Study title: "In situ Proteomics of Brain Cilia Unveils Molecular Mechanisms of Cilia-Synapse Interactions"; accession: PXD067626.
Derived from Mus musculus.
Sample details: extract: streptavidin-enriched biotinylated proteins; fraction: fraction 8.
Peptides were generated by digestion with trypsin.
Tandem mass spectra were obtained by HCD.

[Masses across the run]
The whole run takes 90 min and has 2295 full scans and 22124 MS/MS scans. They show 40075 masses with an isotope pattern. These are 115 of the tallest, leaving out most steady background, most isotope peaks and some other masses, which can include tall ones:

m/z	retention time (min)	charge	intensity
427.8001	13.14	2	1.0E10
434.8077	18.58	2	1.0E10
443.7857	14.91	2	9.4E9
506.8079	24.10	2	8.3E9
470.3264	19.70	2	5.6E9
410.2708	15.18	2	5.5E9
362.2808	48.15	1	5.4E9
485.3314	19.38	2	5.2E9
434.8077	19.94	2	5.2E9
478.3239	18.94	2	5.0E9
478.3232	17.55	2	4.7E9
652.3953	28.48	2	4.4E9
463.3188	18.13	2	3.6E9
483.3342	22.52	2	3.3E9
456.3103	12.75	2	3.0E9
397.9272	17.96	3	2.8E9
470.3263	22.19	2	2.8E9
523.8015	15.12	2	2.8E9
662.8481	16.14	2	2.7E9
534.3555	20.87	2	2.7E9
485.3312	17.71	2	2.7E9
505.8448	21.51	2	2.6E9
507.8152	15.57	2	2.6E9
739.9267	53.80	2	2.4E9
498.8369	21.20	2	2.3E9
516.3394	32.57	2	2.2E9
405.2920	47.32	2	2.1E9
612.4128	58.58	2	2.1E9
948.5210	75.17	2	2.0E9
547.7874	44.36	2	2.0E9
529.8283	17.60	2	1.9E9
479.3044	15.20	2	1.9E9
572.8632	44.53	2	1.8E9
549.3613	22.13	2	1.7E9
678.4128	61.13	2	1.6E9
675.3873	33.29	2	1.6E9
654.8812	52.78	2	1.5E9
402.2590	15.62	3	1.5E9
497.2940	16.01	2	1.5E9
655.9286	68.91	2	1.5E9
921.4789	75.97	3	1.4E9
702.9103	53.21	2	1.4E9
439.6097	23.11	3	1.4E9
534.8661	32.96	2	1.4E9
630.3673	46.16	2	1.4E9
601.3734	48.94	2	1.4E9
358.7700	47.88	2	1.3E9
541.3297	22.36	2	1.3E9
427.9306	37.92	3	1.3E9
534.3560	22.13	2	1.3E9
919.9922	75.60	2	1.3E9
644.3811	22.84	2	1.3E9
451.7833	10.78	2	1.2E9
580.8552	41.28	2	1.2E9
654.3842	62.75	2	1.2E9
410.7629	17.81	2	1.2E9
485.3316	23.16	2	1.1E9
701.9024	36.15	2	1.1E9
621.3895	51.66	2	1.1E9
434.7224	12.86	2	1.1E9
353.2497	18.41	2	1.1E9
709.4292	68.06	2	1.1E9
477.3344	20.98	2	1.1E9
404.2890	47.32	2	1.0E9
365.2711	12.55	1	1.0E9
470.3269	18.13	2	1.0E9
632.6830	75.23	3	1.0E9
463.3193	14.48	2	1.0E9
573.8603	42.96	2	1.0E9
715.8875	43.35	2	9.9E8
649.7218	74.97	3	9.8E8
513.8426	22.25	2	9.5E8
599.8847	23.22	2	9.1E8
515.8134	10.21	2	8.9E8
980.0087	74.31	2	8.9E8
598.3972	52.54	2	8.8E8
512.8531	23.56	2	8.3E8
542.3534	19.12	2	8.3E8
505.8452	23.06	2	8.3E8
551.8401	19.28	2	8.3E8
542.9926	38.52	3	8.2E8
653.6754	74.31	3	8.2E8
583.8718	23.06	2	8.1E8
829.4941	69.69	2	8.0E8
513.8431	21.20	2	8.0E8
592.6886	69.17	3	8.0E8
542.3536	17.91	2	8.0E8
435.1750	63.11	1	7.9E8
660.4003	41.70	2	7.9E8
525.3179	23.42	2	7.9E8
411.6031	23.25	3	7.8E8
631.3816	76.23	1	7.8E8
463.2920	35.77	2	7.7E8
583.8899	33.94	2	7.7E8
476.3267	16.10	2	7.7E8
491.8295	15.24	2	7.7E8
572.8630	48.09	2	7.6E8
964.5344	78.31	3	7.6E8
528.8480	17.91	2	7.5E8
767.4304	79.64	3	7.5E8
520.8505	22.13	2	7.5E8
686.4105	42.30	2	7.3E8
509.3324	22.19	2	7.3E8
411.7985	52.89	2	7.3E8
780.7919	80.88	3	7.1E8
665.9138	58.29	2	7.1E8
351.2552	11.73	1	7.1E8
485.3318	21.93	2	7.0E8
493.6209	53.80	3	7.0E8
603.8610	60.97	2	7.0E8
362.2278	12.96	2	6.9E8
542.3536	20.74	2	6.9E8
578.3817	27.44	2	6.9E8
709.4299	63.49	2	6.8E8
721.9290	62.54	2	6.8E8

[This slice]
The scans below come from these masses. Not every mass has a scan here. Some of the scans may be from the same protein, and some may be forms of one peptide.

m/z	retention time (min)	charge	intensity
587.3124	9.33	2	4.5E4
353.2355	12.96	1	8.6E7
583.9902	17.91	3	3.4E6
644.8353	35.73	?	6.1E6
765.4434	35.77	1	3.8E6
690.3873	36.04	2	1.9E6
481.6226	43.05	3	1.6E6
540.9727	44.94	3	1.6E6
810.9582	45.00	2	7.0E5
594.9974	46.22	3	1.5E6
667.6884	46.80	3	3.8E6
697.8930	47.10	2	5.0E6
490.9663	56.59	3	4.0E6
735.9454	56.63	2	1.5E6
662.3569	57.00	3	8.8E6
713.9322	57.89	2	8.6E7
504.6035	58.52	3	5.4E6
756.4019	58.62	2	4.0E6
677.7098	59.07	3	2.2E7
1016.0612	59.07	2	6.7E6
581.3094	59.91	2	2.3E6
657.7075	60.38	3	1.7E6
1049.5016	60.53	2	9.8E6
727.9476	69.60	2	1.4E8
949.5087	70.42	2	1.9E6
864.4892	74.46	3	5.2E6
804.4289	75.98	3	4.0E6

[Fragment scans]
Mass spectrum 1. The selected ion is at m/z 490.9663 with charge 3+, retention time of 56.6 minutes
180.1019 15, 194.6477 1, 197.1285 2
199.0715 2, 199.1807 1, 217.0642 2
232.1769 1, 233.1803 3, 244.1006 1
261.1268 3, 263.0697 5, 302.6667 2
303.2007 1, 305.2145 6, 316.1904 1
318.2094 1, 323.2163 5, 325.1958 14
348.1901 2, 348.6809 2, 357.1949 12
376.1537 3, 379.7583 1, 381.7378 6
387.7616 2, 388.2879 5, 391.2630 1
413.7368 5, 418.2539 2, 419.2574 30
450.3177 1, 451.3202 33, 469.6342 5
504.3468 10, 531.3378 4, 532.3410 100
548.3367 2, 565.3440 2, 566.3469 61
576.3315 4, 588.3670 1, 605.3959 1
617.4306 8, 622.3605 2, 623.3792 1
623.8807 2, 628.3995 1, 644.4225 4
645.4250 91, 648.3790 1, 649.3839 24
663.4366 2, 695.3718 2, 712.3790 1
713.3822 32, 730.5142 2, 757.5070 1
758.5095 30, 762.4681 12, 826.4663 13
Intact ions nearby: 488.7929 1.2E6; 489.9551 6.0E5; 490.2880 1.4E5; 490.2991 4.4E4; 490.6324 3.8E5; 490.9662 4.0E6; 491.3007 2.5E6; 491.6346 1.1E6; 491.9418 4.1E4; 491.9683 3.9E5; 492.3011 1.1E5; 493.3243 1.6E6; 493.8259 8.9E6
Suggested sequence: [TMTpro]-NLLLM[Oxidation]DK[TMTpro]
Estimated confidence: 0.99
Fragment annotation: b2+ (532.3410), b3+ (645.4250), y2+ (566.3469), y1+ (451.3202), y3+ (713.3822), b4+ (758.5095), b1+ (419.2574), y3-CH4SO+ (649.3839), y3-CH4SO++ (325.1958), y4+ (826.4663), y4-CH4SO+ (762.4681), y3++ (357.1949), a2+ (504.3468), a3+ (617.4306), y4-CH4SO++ (381.7378), tag ion (305.2145), prec-CH4SO+++ (469.6342), y4++ (413.7368), int(M[Oxidation]D) (263.0697), int(LM[Oxidation]) (261.1268), int(LM[Oxidation]D) (376.1537), y2-H2O+ (548.3367), y3-H2O++ (348.1901), a4+ (730.5142), y3-NH3++ (348.6809), y3-H2O+ (695.3718), b3-NH3+ (628.3995), a1+ (391.2630)

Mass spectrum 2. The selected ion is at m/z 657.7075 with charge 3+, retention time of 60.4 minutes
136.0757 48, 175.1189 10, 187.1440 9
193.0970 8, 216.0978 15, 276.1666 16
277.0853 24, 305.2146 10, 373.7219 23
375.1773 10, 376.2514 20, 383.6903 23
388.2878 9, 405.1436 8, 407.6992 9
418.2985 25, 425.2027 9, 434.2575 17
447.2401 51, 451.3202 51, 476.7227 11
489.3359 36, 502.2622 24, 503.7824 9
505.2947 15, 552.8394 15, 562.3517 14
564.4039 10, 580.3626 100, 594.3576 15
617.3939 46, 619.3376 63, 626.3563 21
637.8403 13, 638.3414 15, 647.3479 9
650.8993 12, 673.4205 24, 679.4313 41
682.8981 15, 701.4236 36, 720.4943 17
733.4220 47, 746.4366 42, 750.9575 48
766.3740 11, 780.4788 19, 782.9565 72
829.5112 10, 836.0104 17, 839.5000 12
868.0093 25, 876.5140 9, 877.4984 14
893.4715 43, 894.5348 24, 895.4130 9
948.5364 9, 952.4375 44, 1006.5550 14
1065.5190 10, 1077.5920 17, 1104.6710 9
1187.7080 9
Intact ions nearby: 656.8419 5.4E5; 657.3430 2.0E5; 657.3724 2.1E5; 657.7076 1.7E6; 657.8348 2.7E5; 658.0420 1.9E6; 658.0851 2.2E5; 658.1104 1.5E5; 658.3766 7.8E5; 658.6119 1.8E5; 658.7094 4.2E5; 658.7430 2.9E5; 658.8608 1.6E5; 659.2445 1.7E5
Suggested sequence: [TMTpro]-ALQEM[Oxidation]LANTVEK[TMTpro]
Estimated confidence: 0.99
Fragment annotation: y2+ (580.3626), y1+ (451.3202), b3+ (617.3939), b5+ (893.4715), b4+ (746.4366), y3+ (679.4313), b2+ (489.3359), b1+ (376.2514), y4+ (780.4788), b7+ (1077.5920), y2-H2O+ (562.3517), b6+ (1006.5550), y5-NH3+ (877.4984), tag ion (305.2146), y5-H2O+ (876.5140), y6-NH3+ (948.5364), int(QEM[Oxidation]) (405.1436)

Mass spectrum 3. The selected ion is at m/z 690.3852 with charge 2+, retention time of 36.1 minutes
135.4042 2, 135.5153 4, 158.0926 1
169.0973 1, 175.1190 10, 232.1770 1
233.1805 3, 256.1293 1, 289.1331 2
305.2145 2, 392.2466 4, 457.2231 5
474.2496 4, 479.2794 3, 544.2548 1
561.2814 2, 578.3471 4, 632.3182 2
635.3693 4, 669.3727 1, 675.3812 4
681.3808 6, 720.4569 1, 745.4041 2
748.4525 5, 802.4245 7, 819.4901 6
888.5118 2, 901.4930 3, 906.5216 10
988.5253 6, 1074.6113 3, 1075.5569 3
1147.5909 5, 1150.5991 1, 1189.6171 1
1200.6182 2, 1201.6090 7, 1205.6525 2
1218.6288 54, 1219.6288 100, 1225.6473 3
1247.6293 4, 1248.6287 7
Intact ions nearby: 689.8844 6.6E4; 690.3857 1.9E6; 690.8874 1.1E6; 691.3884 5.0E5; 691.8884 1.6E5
Suggested sequence: [TMTpro]-SSVGLASPAMR
Estimated confidence: 0.99
Fragment annotation: b7+ (906.5216), y1+ (175.1190), y8+ (802.4245), y10+ (988.5253), b6+ (819.4901), prec-H2O++ (681.3808), y4-NH3+ (457.2231), b5+ (748.4525), b1+ (392.2466), b4+ (635.3693), b3+ (578.3471), y4+ (474.2496), y9+ (901.4930), b9+ (1074.6113), b2+ (479.2794), y6+ (632.3182), y2-NH3+ (289.1331), y5+ (561.2814), b10+ (1205.6525), b7-H2O+ (888.5118), tag ion (305.2145), y7+ (745.4041), y5-NH3+ (544.2548), a5+ (720.4569), y1-NH3+ (158.0926), int(ASP) (256.1293)

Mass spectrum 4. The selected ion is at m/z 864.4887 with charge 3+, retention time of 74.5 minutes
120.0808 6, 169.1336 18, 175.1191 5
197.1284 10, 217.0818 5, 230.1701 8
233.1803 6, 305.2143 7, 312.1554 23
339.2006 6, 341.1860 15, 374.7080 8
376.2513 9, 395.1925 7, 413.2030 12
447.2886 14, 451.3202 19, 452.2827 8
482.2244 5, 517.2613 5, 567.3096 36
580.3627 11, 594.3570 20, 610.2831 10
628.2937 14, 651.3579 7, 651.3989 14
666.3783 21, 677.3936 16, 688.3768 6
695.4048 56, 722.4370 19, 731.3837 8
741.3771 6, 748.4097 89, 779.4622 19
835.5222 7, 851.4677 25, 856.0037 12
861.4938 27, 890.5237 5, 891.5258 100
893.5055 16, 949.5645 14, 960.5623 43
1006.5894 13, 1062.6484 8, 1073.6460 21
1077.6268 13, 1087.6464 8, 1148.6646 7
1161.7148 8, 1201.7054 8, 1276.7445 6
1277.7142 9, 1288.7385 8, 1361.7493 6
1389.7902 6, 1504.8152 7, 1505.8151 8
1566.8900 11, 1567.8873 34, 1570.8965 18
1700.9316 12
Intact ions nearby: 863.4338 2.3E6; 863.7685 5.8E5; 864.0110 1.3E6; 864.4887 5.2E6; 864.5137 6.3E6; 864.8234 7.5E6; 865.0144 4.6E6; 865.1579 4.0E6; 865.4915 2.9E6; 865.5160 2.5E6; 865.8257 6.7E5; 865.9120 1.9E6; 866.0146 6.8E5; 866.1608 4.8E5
Suggested sequence: [TMTpro]-AAFTPVPVDTSQIVLPPHLER
Estimated confidence: 0.99
Fragment annotation: b6+ (891.5258), y6+ (748.4097), b4+ (695.4048), y8+ (960.5623), y7+ (861.4938), int(PVD) (312.1554), y9+ (1073.6460), b3+ (594.3570), int(PV-CO) (169.1336), b4-H2O+ (677.3936), b2+ (447.2886), int(PVDTSQ) (628.2937), int(PVDT) (413.2030), y15+ (1700.9316), int(PV) (197.1284), b1+ (376.2513), y6-NH3+ (731.3837), y10+ (1201.7054), y13+ isotope (1505.8151), y11+ (1288.7385), y6++ (374.7080), b8+ (1087.6464), y13+ (1504.8152), y5+ (651.3579), tag ion (305.2143), y12+ (1389.7902), imm. F (120.0808), y1+ (175.1191), int(DT) (217.0818)

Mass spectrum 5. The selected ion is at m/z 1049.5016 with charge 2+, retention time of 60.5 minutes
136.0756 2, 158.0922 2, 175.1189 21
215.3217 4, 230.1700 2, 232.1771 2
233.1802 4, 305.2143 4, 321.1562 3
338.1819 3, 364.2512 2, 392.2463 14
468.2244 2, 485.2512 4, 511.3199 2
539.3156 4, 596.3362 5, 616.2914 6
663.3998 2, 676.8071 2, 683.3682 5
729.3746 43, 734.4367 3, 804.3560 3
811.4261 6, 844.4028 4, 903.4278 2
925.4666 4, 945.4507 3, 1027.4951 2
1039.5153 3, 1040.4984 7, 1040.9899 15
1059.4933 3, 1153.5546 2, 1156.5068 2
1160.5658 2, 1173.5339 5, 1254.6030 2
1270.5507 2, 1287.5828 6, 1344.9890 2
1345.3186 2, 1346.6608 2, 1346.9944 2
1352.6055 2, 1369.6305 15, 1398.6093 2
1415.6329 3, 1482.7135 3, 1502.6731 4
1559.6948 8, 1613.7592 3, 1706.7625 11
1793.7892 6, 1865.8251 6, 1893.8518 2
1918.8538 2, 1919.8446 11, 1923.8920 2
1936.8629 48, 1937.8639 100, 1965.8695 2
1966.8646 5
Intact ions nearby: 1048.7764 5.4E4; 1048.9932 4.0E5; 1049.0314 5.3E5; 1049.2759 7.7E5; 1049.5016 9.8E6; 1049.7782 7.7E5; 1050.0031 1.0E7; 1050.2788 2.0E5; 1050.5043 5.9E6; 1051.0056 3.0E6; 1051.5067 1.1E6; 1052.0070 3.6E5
Suggested sequence: [TMTpro]-SFGSQNNNTDIMFYR
Estimated confidence: 0.99
Fragment annotation: y5+ (729.3746), y1+ (175.1189), prec-NH3++ (1040.9899), b10+ (1369.6305), b1+ (392.2463), y14+ (1706.7625), y13+ (1559.6948), prec-H2O++ (1040.4984), y4+ (616.2914), y10+ (1287.5828), b5+ (811.4261), y9+ (1173.5339), b3+ (596.3362), b4+ (683.3682), b6+ (925.4666), y12+ (1502.6731), b2+ (539.3156), tag ion (305.2143), y3+ (485.2512), y6+ (844.4028), y11+ (1415.6329), y8+ (1059.4933), b7+ (1039.5153), y7+ (945.4507), b11+ (1482.7135), y2-NH3+ (321.1562), y2+ (338.1819), b12+ (1613.7592), y9-NH3+ (1156.5068), imm. Y (136.0756), y1-NH3+ (158.0922), b10-NH3+ (1352.6055), a1+ (364.2512), y11-NH3+ (1398.6093), y10-NH3+ (1270.5507), b14+ (1923.8920), a2+ (511.3199), y3-NH3+ (468.2244), b8+ (1153.5546), b9+ (1254.6030)

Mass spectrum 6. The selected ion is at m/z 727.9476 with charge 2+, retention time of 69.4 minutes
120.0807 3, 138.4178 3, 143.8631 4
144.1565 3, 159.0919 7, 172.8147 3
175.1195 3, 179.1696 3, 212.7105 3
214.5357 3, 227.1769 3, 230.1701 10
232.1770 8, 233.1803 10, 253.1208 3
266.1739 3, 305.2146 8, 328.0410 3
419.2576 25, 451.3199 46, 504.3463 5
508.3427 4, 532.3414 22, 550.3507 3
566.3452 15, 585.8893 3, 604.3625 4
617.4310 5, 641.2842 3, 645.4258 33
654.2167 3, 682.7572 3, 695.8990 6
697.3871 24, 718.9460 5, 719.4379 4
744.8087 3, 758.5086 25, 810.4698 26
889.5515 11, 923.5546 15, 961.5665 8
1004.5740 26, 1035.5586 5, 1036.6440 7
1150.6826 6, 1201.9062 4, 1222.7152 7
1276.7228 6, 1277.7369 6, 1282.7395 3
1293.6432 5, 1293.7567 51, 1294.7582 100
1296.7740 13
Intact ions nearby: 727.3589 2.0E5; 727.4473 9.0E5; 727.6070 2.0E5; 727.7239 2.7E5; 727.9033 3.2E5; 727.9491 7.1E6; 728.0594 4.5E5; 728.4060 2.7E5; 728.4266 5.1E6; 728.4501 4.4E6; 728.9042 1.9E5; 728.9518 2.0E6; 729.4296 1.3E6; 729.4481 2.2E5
Against scan 1, this peptide measures about 16.00 Da lighter. Shared peaks include scan 1's b1+, b2+, b3+, b4+, y1+ and y2+. Moved by the same mass: scan 1's y3+ to 697.3871, y4+ to 810.4698.
Suggested sequence: [TMTpro]-NLLLMDK[TMTpro]
Estimated confidence: 0.99
Fragment annotation: y1+ (451.3199), b3+ (645.4258), y4+ (810.4698), b6+ (1004.5740), b4+ (758.5086), b1+ (419.2576), y3+ (697.3871), b2+ (532.3414), y2+ (566.3452), y5+ (923.5546), b5+ (889.5515), tag ion (305.2146), y6+ (1036.6440), prec-H2O++ (718.9460), a2+ (504.3463), a3+ (617.4310), prec-NH3++ (719.4379), int(LL) (227.1769)

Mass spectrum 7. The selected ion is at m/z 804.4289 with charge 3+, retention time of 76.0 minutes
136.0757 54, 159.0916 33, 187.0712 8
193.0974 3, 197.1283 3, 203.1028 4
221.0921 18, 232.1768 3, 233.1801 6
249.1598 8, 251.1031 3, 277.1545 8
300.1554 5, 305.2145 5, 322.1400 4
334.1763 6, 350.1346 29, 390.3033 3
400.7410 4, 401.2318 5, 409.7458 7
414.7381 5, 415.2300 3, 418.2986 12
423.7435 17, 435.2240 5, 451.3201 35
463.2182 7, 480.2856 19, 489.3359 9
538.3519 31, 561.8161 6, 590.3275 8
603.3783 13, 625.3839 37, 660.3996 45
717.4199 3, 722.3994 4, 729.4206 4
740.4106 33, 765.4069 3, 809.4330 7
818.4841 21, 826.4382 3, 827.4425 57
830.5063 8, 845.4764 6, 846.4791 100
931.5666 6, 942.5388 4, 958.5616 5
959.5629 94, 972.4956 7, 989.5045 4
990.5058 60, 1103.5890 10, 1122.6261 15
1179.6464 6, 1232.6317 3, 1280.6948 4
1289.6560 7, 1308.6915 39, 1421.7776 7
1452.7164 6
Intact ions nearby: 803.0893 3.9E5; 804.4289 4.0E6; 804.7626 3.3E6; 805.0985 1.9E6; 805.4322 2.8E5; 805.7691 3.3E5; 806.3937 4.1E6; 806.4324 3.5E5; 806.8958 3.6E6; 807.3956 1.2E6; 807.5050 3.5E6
Suggested sequence: [TMTpro]-LANGWIYGEIYSDSSK[TMTpro]
Estimated confidence: 0.99
Fragment annotation: b5+ (846.4791), b6+ (959.5629), y6+ (990.5058), y5+ (827.4425), imm. Y (136.0757), b4+ (660.3996), b9+ (1308.6915), y3+ (625.3839), y1+ (451.3201), imm. W (159.0916), y4+ (740.4106), y2+ (538.3519), int(YGE) (350.1346), a5+ (818.4841), int(YG) (221.0921), b7+ (1122.6261), b3+ (603.3783), b1+ (418.2986), y7+ (1103.5890), b2+ (489.3359), int(IY-CO) (249.1598), int(IY) (277.1545), int(GE) (187.0712), b10+ (1421.7776), y6-H2O+ (972.4956), int(IYGE) (463.2182), y9+ (1289.6560), y5-H2O+ (809.4330), a6+ (931.5666), b8+ (1179.6464), int(IYG) (334.1763), y10+ (1452.7164), tag ion (305.2145), int(GEI) (300.1554), y4-H2O+ (722.3994), b6-NH3+ (942.5388), a9+ (1280.6948), int(YS) (251.1031), int(YG-CO) (193.0974), y8+ (1232.6317), a1+ (390.3033)

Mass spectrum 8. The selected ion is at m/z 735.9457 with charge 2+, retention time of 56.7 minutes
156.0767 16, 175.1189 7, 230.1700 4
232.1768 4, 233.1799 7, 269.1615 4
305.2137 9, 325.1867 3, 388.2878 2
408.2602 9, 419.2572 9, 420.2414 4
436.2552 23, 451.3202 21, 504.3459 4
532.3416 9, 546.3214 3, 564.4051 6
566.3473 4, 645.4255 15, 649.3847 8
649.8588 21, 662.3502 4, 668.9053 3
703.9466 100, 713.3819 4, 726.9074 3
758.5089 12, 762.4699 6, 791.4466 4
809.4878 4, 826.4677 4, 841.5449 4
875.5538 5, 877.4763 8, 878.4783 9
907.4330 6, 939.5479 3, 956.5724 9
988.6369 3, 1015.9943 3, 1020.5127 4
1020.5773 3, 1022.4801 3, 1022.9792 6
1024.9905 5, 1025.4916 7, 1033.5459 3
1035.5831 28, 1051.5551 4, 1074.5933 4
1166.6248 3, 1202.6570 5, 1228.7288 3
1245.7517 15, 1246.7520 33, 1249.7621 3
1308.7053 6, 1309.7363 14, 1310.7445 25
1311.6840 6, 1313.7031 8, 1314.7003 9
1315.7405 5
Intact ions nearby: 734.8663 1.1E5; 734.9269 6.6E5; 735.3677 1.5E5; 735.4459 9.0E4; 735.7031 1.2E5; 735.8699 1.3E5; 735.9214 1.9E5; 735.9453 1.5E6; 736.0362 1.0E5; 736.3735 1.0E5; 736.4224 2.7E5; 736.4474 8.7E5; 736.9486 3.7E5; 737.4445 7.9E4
Same neutral mass as scan 1, at another charge and at about the same time. Shared peaks include that scan's b1+, b2+, b3+, b4+, y1+, y2+, y3+ and y4+.
Suggested sequence: [TMTpro]-NLLLM[Oxidation]DK[TMTpro]
Estimated confidence: 0.99
Fragment annotation: prec-CH4SO++ (703.9466), y1+ (451.3202), b3+ (645.4255), b4+ (758.5089), b2+ (532.3416), b1+ (419.2572), tag ion (305.2137), b6-CH4SO+ (956.5724), y3-CH4SO+ (649.3847), y4-CH4SO+ (762.4699), y5-CH4SO+ (875.5538), y4+ (826.4677), y3+ (713.3819), a2+ (504.3459), y2+ (566.3473), b5-CH4SO+ (841.5449), y5+ (939.5479), b6+ (1020.5773), y6-CH4SO+ (988.6369)

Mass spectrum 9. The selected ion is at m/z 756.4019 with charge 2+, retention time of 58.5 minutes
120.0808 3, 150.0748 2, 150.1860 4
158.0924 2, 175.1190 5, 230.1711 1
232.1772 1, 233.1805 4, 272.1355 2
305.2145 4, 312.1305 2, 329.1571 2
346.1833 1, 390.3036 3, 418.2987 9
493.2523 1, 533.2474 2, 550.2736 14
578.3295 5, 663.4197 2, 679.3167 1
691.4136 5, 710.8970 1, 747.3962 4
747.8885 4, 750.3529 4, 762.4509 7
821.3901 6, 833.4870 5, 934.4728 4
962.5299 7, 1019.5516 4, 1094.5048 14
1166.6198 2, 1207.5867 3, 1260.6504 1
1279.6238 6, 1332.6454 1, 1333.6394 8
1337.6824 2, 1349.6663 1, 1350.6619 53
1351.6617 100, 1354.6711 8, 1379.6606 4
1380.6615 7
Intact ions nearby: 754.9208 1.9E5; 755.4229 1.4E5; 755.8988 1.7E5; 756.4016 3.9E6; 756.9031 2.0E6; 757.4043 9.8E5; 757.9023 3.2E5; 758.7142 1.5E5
Suggested sequence: [TMTpro]-LC[Carbamidomethyl]LAAEGFGNR
Estimated confidence: 0.99
Fragment annotation: y5+ (550.2736), y10+ (1094.5048), b1+ (418.2987), b6+ (962.5299), b4+ (762.4509), y8+ (821.3901), y1+ (175.1190), b3+ (691.4136), b5+ (833.4870), b2+ (578.3295), prec-NH3++ (747.8885), y7+ (750.3529), y9+ (934.4728), b7+ (1019.5516), tag ion (305.2145), prec-H2O++ (747.3962), a1+ (390.3036), imm. F (120.0808), b8+ (1166.6198), b10+ (1337.6824), y3-NH3+ (329.1571), a3+ (663.4197), y5-NH3+ (533.2474), y2-NH3+ (272.1355), y1-NH3+ (158.0924), y6+ (679.3167), y3+ (346.1833), y4+ (493.2523)

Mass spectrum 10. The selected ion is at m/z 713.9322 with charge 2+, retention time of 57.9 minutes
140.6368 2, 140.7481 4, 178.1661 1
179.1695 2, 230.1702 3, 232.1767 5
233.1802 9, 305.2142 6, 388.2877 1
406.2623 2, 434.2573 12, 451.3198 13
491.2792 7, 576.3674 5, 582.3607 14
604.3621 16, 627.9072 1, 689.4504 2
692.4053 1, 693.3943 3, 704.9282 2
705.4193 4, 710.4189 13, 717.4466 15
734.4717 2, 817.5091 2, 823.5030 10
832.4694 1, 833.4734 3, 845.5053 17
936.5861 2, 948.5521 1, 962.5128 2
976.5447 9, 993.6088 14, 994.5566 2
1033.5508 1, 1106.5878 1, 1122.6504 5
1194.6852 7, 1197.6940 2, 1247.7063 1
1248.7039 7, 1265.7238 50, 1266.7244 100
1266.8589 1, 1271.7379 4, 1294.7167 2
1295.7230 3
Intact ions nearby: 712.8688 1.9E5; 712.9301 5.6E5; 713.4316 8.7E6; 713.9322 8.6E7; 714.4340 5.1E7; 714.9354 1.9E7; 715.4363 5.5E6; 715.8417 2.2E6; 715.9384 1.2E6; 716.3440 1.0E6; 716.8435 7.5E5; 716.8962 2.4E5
Suggested sequence: [TMTpro]-EGLLQMK[TMTpro]
Estimated confidence: 0.99
Fragment annotation: b5+ (845.5053), b3+ (604.3621), b4+ (717.4466), y6+ (993.6088), y2+ (582.3607), y3+ (710.4189), y1+ (451.3198), b1+ (434.2573), y4+ (823.5030), b6+ (976.5447), b2+ (491.2792), tag ion (305.2142), a3+ (576.3674), prec-NH3++ (705.4193), y3-NH3+ (693.3943), a4+ (689.4504), prec-H2O++ (704.9282), a5+ (817.5091), y5+ (936.5861), a1+ (406.2623), y3-H2O+ (692.4053), a6+ (948.5521)

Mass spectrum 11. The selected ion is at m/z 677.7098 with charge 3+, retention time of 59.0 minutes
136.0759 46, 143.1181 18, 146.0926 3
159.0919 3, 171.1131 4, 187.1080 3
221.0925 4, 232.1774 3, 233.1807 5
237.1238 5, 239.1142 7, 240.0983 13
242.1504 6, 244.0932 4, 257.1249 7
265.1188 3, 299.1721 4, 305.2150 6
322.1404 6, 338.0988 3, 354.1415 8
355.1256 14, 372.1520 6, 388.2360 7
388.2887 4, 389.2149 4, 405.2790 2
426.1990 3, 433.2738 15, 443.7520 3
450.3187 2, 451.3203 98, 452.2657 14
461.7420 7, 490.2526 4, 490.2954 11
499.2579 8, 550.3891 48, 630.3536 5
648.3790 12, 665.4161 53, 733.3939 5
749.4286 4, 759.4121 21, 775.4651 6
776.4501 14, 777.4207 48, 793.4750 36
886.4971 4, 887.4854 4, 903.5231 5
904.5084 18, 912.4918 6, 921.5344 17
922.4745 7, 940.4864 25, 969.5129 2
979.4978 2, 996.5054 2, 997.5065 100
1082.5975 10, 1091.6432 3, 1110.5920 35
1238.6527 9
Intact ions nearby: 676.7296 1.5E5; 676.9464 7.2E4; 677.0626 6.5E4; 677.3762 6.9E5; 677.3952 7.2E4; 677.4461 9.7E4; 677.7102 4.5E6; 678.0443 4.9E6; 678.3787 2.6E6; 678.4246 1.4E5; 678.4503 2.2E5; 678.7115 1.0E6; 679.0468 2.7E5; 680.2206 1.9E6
Suggested sequence: [TMTpro]-QGWTYGIQQDVK[TMTpro]
Estimated confidence: 0.99
Fragment annotation: b6+ (997.5065), y1+ (451.3203), y3+ (665.4161), y2+ (550.3891), b4+ (777.4207), imm. Y (136.0759), y4+ (793.4750), b7+ (1110.5920), b5+ (940.4864), b4-H2O+ (759.4121), y5-NH3+ (904.5084), int(GI-CO) (143.1181), y5+ (921.5344), b1+ (433.2738), y4-NH3+ (776.4501), y5-H2O++ (452.2657), a3+ (648.3790), b2+ (490.2954), a7+ (1082.5975), b8+ (1238.6527), b5-H2O+ (922.4745), int(QQ) (257.1249), y4-H2O++ (388.2360), a5+ (912.4918), tag ion (305.2150), int(QQD) (372.1520), int(TYG) (322.1404), y4-H2O+ (775.4651), int(IQ) (242.1504), y5-H2O+ (903.5231), int(TY-CO) (237.1238), int(YG) (221.0925), a4+ (749.4286), int(GI) (171.1131), int(QD) (244.0932), int(GIQ) (299.1721), y7+ (1091.6432), int(TY) (265.1188), imm. W (159.0919), b6-H2O+ (979.4978), a6+ (969.5129), a1+ (405.2790)

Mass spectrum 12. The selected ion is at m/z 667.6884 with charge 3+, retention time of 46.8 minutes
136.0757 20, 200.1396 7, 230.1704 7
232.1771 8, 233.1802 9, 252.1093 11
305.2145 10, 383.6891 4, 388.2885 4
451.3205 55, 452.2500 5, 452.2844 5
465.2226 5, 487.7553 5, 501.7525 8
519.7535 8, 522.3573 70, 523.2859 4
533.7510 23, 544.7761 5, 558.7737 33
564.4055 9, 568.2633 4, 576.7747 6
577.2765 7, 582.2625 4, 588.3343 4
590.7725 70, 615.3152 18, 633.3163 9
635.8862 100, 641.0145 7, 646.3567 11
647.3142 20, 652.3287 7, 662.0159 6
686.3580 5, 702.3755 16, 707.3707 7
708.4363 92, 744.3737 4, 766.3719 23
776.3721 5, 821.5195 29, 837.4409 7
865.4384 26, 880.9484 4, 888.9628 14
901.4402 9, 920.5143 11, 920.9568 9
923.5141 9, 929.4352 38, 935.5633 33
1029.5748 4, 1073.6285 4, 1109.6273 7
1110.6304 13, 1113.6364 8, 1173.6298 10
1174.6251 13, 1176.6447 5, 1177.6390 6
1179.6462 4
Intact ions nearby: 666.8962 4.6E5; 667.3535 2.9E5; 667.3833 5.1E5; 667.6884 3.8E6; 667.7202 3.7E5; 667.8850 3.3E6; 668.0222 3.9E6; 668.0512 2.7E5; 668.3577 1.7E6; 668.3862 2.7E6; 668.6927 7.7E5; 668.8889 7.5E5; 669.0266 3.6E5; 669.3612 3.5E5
Suggested sequence: [TMTpro]-M[Oxidation]AENYHNIWAK[TMTpro]
Estimated confidence: 0.99
Fragment annotation: y3+ (708.4363), b7++ (590.7725), y2+ (522.3573), y1+ (451.3205), b5+ (929.4352), y5+ (935.5633), y4+ (821.5195), b5-CH4SO+ (865.4384), b6++ (533.7510), b4+ (766.3719), b8++ (647.3142), imm. Y (136.0757), b4-CH4SO+ (702.3755), int(HN) (252.1093), prec-CH4SO+++ (646.3567), tag ion (305.2145), a5+ (901.4402), b3+ (652.3287), prec-NH3+++ (662.0159), b1+ (452.2500), b3-CH4SO+ (588.3343), b2+ (523.2859), b7-NH3++ (582.2625)

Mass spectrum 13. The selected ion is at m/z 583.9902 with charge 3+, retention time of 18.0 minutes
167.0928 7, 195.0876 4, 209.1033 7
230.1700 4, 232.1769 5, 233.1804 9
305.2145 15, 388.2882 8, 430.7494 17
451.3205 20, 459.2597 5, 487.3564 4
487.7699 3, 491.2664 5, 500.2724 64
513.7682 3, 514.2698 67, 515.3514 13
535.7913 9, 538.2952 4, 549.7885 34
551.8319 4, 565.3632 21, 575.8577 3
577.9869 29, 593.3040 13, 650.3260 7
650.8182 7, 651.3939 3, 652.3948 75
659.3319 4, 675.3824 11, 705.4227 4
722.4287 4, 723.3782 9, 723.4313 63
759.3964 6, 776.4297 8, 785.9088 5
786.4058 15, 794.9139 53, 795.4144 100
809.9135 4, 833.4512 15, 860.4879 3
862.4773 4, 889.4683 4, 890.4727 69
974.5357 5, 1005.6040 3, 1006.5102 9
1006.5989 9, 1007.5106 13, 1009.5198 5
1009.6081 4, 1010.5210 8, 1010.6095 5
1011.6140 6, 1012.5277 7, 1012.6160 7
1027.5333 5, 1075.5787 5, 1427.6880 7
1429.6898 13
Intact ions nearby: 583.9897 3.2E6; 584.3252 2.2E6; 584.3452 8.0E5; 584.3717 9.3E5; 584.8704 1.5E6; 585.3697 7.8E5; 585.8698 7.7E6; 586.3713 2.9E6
Suggested sequence: [TMTpro]-PLC[Carbamidomethyl]TGGHASNK[TMTpro]
Estimated confidence: 0.99
Fragment annotation: y3+ (652.3948), b6+ (890.4727), b7++ (514.2698), y4+ (723.4313), b8++ (549.7885), prec-H2O+++ (577.9869), y2+ (565.3632), y1+ (451.3205), y5++ (430.7494), tag ion (305.2145), b5+ (833.4512), b9++ (593.3040), b2+ (515.3514), b3+ (675.3824), b4+ (776.4297), int(GH-CO) (167.0928), b10++ (650.3260), int(HA) (209.1033), y8+ (1075.5787), y6++ (459.2597), b7-H2O+ (1009.5198), y7+ (974.5357), b7+ (1027.5333), a2+ (487.3564), y4-H2O+ (705.4227), a6+ (862.4773), y8++ (538.2952), int(GH) (195.0876), y7++ (487.7699), y5+ (860.4879)

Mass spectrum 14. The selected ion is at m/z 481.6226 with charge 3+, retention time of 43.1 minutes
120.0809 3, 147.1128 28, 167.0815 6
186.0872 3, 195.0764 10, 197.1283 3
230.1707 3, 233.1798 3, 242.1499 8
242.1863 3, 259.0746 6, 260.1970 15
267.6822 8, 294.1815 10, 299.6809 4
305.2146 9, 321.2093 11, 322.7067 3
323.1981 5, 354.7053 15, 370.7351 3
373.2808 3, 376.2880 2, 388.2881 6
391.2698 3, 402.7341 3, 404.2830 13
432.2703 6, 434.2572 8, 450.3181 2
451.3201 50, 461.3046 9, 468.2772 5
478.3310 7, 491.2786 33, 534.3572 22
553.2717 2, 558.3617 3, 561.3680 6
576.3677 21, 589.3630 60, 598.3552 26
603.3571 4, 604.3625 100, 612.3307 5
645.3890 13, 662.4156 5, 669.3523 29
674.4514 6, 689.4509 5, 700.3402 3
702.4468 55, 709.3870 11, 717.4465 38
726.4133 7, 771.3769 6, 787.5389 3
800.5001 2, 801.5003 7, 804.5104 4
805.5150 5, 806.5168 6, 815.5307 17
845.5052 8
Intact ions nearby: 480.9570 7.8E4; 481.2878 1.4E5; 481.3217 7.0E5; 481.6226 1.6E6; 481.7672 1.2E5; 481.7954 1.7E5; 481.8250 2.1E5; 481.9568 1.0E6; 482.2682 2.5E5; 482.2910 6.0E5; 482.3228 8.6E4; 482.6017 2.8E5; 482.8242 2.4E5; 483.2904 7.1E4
Compared with scan 10, the neutral mass is about 16.00 Da heavier. The peaks in common include scan 10's b1+, b2+, b3+, b4+, b5+ and y1+. Shifted by that mass: that scan's y2+ to 598.3552, y3+ to 726.4133.
Suggested sequence: [TMTpro]-EGLLQM[Oxidation]K[TMTpro]
Estimated confidence: 0.99
Fragment annotation: b3+ (604.3625), y1+ (451.3201), b4+ (717.4465), b2+ (491.2786), y2+ (598.3552), y2-CH4SO+ (534.3572), a3+ (576.3677), y3-NH3+ (709.3870), tag ion (305.2146), b1+ (434.2572), b5+ (845.5052), y2-CH4SO++ (267.6822), y3+ (726.4133), a4+ (689.4509), y5-NH3++ (468.2772), y3-CH4SO+ (662.4156), y2++ (299.6809)

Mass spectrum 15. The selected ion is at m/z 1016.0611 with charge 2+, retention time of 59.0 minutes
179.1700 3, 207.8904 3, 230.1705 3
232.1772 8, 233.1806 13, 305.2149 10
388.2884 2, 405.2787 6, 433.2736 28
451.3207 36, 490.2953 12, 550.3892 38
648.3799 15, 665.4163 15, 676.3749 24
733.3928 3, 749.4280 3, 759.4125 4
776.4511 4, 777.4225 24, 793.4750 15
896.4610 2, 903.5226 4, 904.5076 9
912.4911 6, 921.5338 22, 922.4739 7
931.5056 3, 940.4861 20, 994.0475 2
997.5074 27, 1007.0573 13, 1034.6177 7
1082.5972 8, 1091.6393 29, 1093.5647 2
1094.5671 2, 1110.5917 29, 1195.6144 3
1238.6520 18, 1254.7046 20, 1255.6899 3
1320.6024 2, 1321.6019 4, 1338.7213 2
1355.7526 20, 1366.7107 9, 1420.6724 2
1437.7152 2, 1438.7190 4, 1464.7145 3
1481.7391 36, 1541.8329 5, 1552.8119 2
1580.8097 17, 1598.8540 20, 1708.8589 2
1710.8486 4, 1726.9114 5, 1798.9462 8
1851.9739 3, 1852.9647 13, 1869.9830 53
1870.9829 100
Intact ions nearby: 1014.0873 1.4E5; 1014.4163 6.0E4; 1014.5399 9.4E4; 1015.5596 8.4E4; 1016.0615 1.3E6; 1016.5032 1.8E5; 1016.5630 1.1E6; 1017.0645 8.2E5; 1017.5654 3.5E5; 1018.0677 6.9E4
Same neutral mass as scan 11, in a different charge state and at about the same time. Recurring here: that scan's b7+, b8+, y1+, y2+, y3+, y4+, y5+ and y7+.
Suggested sequence: [TMTpro]-QGWTYGIQQDVK[TMTpro]
Estimated confidence: 0.99
Fragment annotation: y2+ (550.3892), b10+ (1481.7391), y1+ (451.3207), b7+ (1110.5917), y7+ (1091.6393), b1+ (433.2736), b6+ (997.5074), b4+ (777.4225), b3+ (676.3749), y5+ (921.5338), b5+ (940.4861), y11+ (1598.8540), y8+ (1254.7046), y9+ (1355.7526), b8+ (1238.6520), b11+ (1580.8097), y3+ (665.4163), a3+ (648.3799), y4+ (793.4750), prec-H2O++ (1007.0573), b2+ (490.2953), tag ion (305.2149), b9+ (1366.7107), y5-NH3+ (904.5076), a7+ (1082.5972), y6+ (1034.6177), b5-H2O+ (922.4739), a1+ (405.2787), a5+ (912.4911), y10+ (1541.8329), b4-H2O+ (759.4125), y5-H2O+ (903.5226), y4-NH3+ (776.4511), b10-NH3+ (1464.7145), a4+ (749.4280), b7-NH3+ isotope (1094.5671), b7-NH3+ (1093.5647), a11+ (1552.8119), y9-NH3+ (1338.7213)

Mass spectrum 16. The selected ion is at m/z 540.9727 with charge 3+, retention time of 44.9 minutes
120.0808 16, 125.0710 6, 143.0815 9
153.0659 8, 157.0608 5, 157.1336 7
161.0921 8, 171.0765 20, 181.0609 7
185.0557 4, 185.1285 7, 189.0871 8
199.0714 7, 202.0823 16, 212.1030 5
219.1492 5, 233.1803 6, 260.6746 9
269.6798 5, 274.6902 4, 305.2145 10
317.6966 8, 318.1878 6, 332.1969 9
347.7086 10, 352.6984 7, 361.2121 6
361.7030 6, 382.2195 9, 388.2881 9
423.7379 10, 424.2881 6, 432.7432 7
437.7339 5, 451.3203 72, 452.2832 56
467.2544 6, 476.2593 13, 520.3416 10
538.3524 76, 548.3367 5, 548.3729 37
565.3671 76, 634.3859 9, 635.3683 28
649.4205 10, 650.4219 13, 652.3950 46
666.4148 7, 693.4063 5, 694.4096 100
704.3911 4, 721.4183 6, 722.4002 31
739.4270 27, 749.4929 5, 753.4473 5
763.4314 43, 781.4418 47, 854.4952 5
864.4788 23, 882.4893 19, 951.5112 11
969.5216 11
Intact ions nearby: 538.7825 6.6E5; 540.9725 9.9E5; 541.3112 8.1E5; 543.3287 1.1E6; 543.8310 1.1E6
Suggested sequence: [TMTpro]-FLESTSNSK[TMTpro]
Estimated confidence: 0.99
Fragment annotation: b3+ (694.4096), y2+ (538.3524), b2+ (565.3671), y1+ (451.3203), b1+ (452.2832), b4+ (781.4418), y3+ (652.3950), b4-H2O+ (763.4314), y4-NH3+ (722.4002), y3-NH3+ (635.3683), y4+ (739.4270), b5-H2O+ (864.4788), int(ST-H2O) (171.0765), b5+ (882.4893), imm. F (120.0808), int(SN) (202.0823), b6+ (969.5216), b6-H2O+ (951.5112), tag ion (305.2145), y2-H2O+ (520.3416), y3-H2O+ (634.3859), y2-H2O++ (260.6746), int(ST) (189.0871), int(ST-CO) (161.0921), y3-H2O++ (317.6966), a3+ (666.4148), y3-NH3++ (318.1878), y4-H2O+ (721.4183), a1+ (424.2881), y4-H2O++ (361.2121), y4-NH3++ (361.7030), a5+ (854.4952), a4+ (753.4473), y2++ (269.6798)

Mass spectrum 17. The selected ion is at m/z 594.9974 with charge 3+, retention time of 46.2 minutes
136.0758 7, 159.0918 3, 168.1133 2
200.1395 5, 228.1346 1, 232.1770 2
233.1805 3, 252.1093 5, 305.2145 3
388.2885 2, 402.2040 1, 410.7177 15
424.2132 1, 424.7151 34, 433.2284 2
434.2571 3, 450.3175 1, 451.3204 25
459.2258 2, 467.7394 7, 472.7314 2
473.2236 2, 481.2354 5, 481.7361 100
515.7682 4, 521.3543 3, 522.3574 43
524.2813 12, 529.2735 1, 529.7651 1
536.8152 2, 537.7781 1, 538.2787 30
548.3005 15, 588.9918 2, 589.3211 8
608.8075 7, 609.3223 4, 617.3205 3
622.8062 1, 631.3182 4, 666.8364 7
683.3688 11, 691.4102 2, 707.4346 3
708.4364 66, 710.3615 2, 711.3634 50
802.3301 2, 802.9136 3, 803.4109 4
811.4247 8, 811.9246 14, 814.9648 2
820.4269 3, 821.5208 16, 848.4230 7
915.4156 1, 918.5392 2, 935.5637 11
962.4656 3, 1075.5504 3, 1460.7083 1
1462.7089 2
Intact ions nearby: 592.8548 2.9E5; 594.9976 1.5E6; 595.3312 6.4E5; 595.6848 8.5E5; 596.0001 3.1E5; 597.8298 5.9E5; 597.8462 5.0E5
Relative to scan 12, this peptide measures about 218.07 Da lighter. Recurring here: scan 12's y1+, y2+, y3+, y4+ and y5+. Moved by the same mass, divided by the ion's charge: scan 12's b3+ to 434.2571 (b1+ here), b4+ to 548.3005 (b2+ here), b5+ to 711.3634 (b3+ here), b6++ to 424.7151 (b4++ here), b7++ to 481.7361 (b5++ here).
Suggested sequence: [TMTpro]-ENYHNIWAK[TMTpro]
Estimated confidence: 0.99
Fragment annotation: b5++ (481.7361), y3+ (708.4364), b3+ (711.3634), y2+ (522.3574), b4++ (424.7151), b6++ (538.2787), y1+ (451.3204), y4+ (821.5208), b2+ (548.3005), y5+ (935.5637), a3+ (683.3688), prec-NH3+++ (589.3211), b4+ (848.4230), imm. Y (136.0758), b8++ (666.8364), int(NI-CO) (200.1395), int(HN) (252.1093), b7++ (631.3182), b5+ (962.4656), b1+ (434.2571), tag ion (305.2145), a4+ (820.4269), imm. W (159.0918), b6+ (1075.5504), b5-H2O++ (472.7314), prec-H2O+++ (588.9918), y5-NH3+ (918.5392), b5-NH3++ (473.2236), y6++ (536.8152), y3-NH3+ (691.4102), int(NI) (228.1346), b6-H2O++ (529.2735), b7-NH3++ (622.8062), b6-NH3++ (529.7651)

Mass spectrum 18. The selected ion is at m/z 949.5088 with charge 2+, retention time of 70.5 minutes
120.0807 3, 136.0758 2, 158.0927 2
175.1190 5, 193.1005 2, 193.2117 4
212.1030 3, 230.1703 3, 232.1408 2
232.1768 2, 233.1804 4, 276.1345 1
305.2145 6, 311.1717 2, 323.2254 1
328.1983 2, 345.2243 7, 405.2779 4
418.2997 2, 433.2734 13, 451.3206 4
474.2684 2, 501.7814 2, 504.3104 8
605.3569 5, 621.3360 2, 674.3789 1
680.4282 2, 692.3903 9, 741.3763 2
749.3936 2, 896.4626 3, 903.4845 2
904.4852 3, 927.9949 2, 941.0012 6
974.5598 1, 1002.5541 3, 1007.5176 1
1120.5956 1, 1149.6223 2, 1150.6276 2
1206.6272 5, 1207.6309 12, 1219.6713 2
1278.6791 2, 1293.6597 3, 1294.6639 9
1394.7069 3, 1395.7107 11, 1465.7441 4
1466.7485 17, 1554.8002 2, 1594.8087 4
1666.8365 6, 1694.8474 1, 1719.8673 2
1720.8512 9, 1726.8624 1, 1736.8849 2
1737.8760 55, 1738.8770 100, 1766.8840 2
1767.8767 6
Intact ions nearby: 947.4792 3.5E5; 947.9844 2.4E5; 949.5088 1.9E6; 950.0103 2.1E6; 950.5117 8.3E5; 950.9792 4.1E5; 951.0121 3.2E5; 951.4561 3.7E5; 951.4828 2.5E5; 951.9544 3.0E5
Suggested sequence: [TMTpro]-QATSPNVFQFELGR
Estimated confidence: 0.99
Fragment annotation: b1+ (433.2734), b4+ (692.3903), b2+ (504.3104), y3+ (345.2243), tag ion (305.2145), prec-NH3++ (941.0012), y1+ (175.1190), b3+ (605.3569), y10+ (1206.6272), y13+ (1465.7441), a1+ (405.2779), b7+ (1002.5541), y12+ (1394.7069), y7+ (896.4626), y11+ (1293.6597), imm. F (120.0807), b6+ isotope (904.4852), b8+ isotope (1150.6276), y5+ (621.3360), b6+ (903.4845), y1-NH3+ (158.0927), b8+ (1149.6223), y6+ (749.3936), y4+ (474.2684), y2+ (232.1408), y3-NH3+ (328.1983), int(PNV) (311.1717), a7+ (974.5598), b4-H2O+ (674.3789)

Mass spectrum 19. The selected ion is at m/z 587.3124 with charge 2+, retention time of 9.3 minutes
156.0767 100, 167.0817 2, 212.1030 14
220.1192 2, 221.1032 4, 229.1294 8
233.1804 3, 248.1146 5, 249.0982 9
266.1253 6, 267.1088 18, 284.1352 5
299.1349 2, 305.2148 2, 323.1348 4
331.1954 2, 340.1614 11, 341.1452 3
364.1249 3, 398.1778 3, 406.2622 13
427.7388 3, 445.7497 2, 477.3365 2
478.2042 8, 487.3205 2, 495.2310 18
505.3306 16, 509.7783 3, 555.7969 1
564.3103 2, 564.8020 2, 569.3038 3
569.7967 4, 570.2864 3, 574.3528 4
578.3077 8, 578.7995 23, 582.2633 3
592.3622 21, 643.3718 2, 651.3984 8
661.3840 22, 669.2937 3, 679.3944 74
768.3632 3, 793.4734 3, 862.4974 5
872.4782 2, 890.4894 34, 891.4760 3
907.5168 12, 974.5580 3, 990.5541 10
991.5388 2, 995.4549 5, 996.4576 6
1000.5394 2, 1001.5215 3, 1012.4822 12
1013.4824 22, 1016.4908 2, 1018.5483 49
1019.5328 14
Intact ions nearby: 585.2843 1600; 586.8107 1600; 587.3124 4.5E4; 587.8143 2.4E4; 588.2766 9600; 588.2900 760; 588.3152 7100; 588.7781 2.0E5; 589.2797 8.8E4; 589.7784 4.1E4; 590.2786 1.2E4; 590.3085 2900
Suggested sequence: [TMTpro]-TVSSPNQH
Estimated confidence: 0.99
Fragment annotation: y1+ (156.0767), b4+ (679.3944), b7+ (1018.5483), b6+ (890.4894), prec-NH3++ (578.7995), b4-H2O+ (661.3840), b3+ (592.3622), y2-NH3+ (267.1088), y4+ (495.2310), b2+ (505.3306), int(PN) (212.1030), b1+ (406.2622), int(PNQ) (340.1614), a7+ (990.5541), a4+ (651.3984), y4-NH3+ (478.2042), prec-H2O++ (578.3077), y2-H2O+ (266.1253), y2+ (284.1352), a6+ (862.4974), b3-H2O+ (574.3528), y7+ (768.3632), y3+ (398.1778), y5+ (582.2633), b7-NH3+ (1001.5215), y6+ (669.2937), b7-H2O+ (1000.5394), a2+ (477.3365), int(SPN) (299.1349), tag ion (305.2148), b2-H2O+ (487.3205), b6-H2O+ (872.4782)

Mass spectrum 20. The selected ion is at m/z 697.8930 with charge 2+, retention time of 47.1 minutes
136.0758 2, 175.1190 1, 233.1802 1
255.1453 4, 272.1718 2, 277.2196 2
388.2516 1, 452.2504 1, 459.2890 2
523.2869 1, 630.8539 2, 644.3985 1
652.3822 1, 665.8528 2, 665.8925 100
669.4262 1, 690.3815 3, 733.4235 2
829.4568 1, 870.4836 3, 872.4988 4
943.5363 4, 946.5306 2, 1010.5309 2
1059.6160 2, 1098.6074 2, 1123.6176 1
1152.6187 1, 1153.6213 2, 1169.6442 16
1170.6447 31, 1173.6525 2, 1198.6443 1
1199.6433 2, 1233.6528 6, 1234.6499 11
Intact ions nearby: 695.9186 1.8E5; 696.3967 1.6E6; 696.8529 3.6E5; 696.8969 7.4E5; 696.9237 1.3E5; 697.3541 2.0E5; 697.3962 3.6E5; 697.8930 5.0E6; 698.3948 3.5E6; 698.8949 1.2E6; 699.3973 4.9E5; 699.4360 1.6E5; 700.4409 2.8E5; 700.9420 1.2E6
Suggested sequence: [TMTpro]-M[Oxidation]APLYNLPR
Estimated confidence: 0.90
Fragment annotation: prec-CH4SO++ (665.8925), y7+ (872.4988), y8+ (943.5363), y2-NH3+ (255.1453), imm. Y (136.0758), b4+ (733.4235), y2+ (272.1718), b2-CH4SO+ (459.2890), b6-CH4SO+ (946.5306), b6+ (1010.5309), b7-CH4SO+ (1059.6160), b2+ (523.2869), b1+ (452.2504), b4-CH4SO+ (669.4262), y1+ (175.1190), b7+ (1123.6176)

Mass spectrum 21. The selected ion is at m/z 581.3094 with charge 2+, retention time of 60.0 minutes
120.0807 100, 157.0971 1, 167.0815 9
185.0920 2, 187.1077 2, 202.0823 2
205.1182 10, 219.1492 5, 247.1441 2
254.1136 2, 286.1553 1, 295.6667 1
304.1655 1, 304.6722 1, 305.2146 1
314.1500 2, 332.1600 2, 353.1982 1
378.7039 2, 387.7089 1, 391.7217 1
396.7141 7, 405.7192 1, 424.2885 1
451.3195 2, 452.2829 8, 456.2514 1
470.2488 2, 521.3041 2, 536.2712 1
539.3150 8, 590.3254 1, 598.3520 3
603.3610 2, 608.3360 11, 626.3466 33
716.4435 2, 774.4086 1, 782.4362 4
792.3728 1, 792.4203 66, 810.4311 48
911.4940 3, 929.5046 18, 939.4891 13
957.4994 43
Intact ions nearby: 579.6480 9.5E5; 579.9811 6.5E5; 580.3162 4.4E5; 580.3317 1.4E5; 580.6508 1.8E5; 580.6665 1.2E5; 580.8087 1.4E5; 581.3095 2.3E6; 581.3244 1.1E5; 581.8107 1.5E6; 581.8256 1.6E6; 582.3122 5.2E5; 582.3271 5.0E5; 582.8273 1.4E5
Suggested sequence: [TMTpro]-FSSPSFVS
Estimated confidence: 0.95
Fragment annotation: imm. F (120.0807), b5-H2O+ (792.4203), b5+ (810.4311), b6+ (957.4994), b3+ (626.3466), a6+ (929.5046), b6-H2O+ (939.4891), b3-H2O+ (608.3360), y2+ (205.1182), int(SP-H2O) (167.0815), b2+ (539.3150), b1+ (452.2829), int(FV-CO) (219.1492), a5+ (782.4362), a3+ (598.3520), int(SP) (185.0920), b2-H2O+ (521.3041), y2-H2O+ (187.1077), int(PSF) (332.1600), int(PSF-H2O) (314.1500), int(FV) (247.1441), int(SP-CO) (157.0971), tag ion (305.2146), a1+ (424.2885), y5+ (536.2712)

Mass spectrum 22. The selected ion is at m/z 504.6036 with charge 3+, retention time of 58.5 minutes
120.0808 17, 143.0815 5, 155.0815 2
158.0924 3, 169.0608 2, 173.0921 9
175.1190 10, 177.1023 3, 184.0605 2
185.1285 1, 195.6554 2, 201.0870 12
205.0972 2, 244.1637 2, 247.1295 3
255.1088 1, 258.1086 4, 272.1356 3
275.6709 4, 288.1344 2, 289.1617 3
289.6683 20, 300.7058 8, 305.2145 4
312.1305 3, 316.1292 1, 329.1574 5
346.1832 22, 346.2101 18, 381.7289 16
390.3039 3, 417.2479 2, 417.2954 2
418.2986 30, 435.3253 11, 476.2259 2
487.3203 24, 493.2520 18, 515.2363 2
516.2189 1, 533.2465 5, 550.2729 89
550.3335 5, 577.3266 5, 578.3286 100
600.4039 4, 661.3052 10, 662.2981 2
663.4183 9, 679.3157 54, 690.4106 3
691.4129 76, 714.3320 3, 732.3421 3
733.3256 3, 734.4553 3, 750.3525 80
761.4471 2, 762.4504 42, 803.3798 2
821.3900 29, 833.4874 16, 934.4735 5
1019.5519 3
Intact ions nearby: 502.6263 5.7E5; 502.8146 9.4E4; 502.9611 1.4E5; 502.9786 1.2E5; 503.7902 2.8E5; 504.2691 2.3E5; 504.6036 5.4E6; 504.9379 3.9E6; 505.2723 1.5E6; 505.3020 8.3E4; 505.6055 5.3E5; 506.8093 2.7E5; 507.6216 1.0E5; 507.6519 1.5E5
The same neutral mass as scan 9, at another charge and at about the same time. Shared peaks include that scan's y1+, y3+, y4+, y5+, y6+, y7+, y8+ and y9+.
Suggested sequence: [TMTpro]-LC[Carbamidomethyl]LAAEGFGNR
Estimated confidence: 0.99
Fragment annotation: b2+ (578.3286), y5+ (550.2729), y7+ (750.3525), b3+ (691.4129), y6+ (679.3157), b4+ (762.4504), b1+ (418.2986), y8+ (821.3900), y3+ (346.1832), y4+ (493.2520), imm. F (120.0808), b5+ (833.4874), int(AE) (201.0870), y1+ (175.1190), y6-H2O+ (661.3052), a3+ (663.4183), int(AE-CO) (173.0921), a2+ (550.3335), int(AA) (143.0815), y5-NH3+ (533.2465), y9+ (934.4735), y3-NH3+ (329.1574), tag ion (305.2145), int(AEG) (258.1086), y1-NH3+ (158.0924), a1+ (390.3039), y2+ (289.1617), int(GF-CO) (177.1023), b7+ (1019.5519), y4++ (247.1295), y2-NH3+ (272.1356), y7-NH3+ (733.3256), y7-H2O+ (732.3421), a4+ (734.4553), y8-H2O+ (803.3798), y4-NH3+ (476.2259), int(GF) (205.0972), int(LA) (185.1285)

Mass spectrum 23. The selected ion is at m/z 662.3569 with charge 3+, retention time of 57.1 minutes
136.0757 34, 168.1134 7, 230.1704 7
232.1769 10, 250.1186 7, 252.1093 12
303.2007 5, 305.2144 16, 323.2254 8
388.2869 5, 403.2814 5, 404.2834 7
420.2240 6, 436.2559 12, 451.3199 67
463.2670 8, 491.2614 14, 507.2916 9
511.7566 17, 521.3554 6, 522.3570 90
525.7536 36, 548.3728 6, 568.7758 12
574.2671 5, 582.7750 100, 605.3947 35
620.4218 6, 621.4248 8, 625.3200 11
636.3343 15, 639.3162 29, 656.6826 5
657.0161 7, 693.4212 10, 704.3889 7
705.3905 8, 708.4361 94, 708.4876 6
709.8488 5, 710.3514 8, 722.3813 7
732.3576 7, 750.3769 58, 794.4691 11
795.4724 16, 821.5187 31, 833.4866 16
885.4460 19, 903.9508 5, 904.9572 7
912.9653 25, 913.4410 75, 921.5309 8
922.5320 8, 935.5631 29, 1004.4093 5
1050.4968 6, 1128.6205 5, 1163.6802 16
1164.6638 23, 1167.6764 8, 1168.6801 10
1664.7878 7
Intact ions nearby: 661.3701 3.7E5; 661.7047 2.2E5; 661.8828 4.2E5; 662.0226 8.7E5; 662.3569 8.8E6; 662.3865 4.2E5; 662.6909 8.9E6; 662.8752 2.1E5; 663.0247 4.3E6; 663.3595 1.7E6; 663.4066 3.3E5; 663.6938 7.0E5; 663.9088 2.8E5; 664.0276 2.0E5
Relative to scan 12, the neutral mass is about 15.99 Da lighter. Recurring here: scan 12's y1+, y2+, y3+, y4+ and y5+. Moved by the same mass: that scan's b1+ to 436.2559, b2+ to 507.2916, b3+ to 636.3343, b4+ to 750.3769, b5+ to 913.4410.
Suggested sequence: [TMTpro]-MAENYHNIWAK[TMTpro]
Estimated confidence: 0.99
Fragment annotation: b7++ (582.7750), y3+ (708.4361), y2+ (522.3570), b5+ (913.4410), y1+ (451.3199), b4+ (750.3769), b6++ (525.7536), imm. Y (136.0757), y4+ (821.5187), b8++ (639.3162), y5+ (935.5631), a5+ (885.4460), tag ion (305.2144), b3+ (636.3343), int(HN) (252.1093), b1+ (436.2559), b2+ (507.2916), prec-NH3+++ isotope (657.0161), a4+ (722.3813), b9++ (732.3576), b6+ (1050.4968), b7-NH3++ (574.2671), prec-NH3+++ (656.6826)

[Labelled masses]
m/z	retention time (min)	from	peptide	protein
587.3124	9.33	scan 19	[TMTpro]-TVSSPNQH	Ryr2
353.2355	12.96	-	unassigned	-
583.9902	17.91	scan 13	[TMTpro]-PLC[Carbamidomethyl]TGGHASNK[TMTpro]	Ryr2
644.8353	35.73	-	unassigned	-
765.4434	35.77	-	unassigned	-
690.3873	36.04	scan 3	[TMTpro]-SSVGLASPAMR	Ryr2
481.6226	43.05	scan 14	[TMTpro]-EGLLQM[Oxidation]K[TMTpro]	Ryr2 (or a close relative)
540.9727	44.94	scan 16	[TMTpro]-FLESTSNSK[TMTpro]	Ryr2
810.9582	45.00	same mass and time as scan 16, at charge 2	[TMTpro]-FLESTSNSK[TMTpro]	Ryr2
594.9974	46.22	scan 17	[TMTpro]-ENYHNIWAK[TMTpro]	Ryr2 (or a close relative)
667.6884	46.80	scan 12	[TMTpro]-M[Oxidation]AENYHNIWAK[TMTpro]	Ryr2
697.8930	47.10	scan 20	[TMTpro]-M[Oxidation]APLYNLPR	Ryr2 (or a close relative)
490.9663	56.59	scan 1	[TMTpro]-NLLLM[Oxidation]DK[TMTpro]	Ryr2
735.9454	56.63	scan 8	[TMTpro]-NLLLM[Oxidation]DK[TMTpro]	Ryr2
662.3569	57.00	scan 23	[TMTpro]-MAENYHNIWAK[TMTpro]	Ryr2
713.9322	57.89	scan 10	[TMTpro]-EGLLQMK[TMTpro]	Ryr2 (or a close relative)
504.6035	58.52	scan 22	[TMTpro]-LC[Carbamidomethyl]LAAEGFGNR	Ryr2 (or a close relative)
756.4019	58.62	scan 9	[TMTpro]-LC[Carbamidomethyl]LAAEGFGNR	Ryr2 (or a close relative)
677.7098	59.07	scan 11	[TMTpro]-QGWTYGIQQDVK[TMTpro]	Ryr2
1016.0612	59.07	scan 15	[TMTpro]-QGWTYGIQQDVK[TMTpro]	Ryr2
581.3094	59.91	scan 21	[TMTpro]-FSSPSFVS	Ryr2
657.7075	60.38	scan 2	[TMTpro]-ALQEM[Oxidation]LANTVEK[TMTpro]	Ryr2
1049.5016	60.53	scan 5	[TMTpro]-SFGSQNNNTDIMFYR	Ryr2
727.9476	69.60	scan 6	[TMTpro]-NLLLMDK[TMTpro]	Ryr2
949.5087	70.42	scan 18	[TMTpro]-QATSPNVFQFELGR	Ryr2
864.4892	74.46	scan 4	[TMTpro]-AAFTPVPVDTSQIVLPPHLER	Ryr2
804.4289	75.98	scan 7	[TMTpro]-LANGWIYGEIYSDSSK[TMTpro]	Ryr2

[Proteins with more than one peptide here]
- Scans 1, 2, 3, 4, 5, 6, 7, 8, 9, 10, 11, 12, 13, 14, 15, 16, 17, 18, 19, 20, 21, 22 and 23: 17 peptides of Ryanodine receptor 2 (Ryr2, E9Q401). These scans cover residues 35-45, 48-56, 77-88, 313-319, 740-747, 860-880, 1014-1025, 1289-1303, 1547-1560, 1764-1771, 1890-1896, 2224-2234, 2736-2751, 2843-2853, 2988-2998 and 3604-3612 of its 4966 residues. 4 of the peptides could also come from a close relative.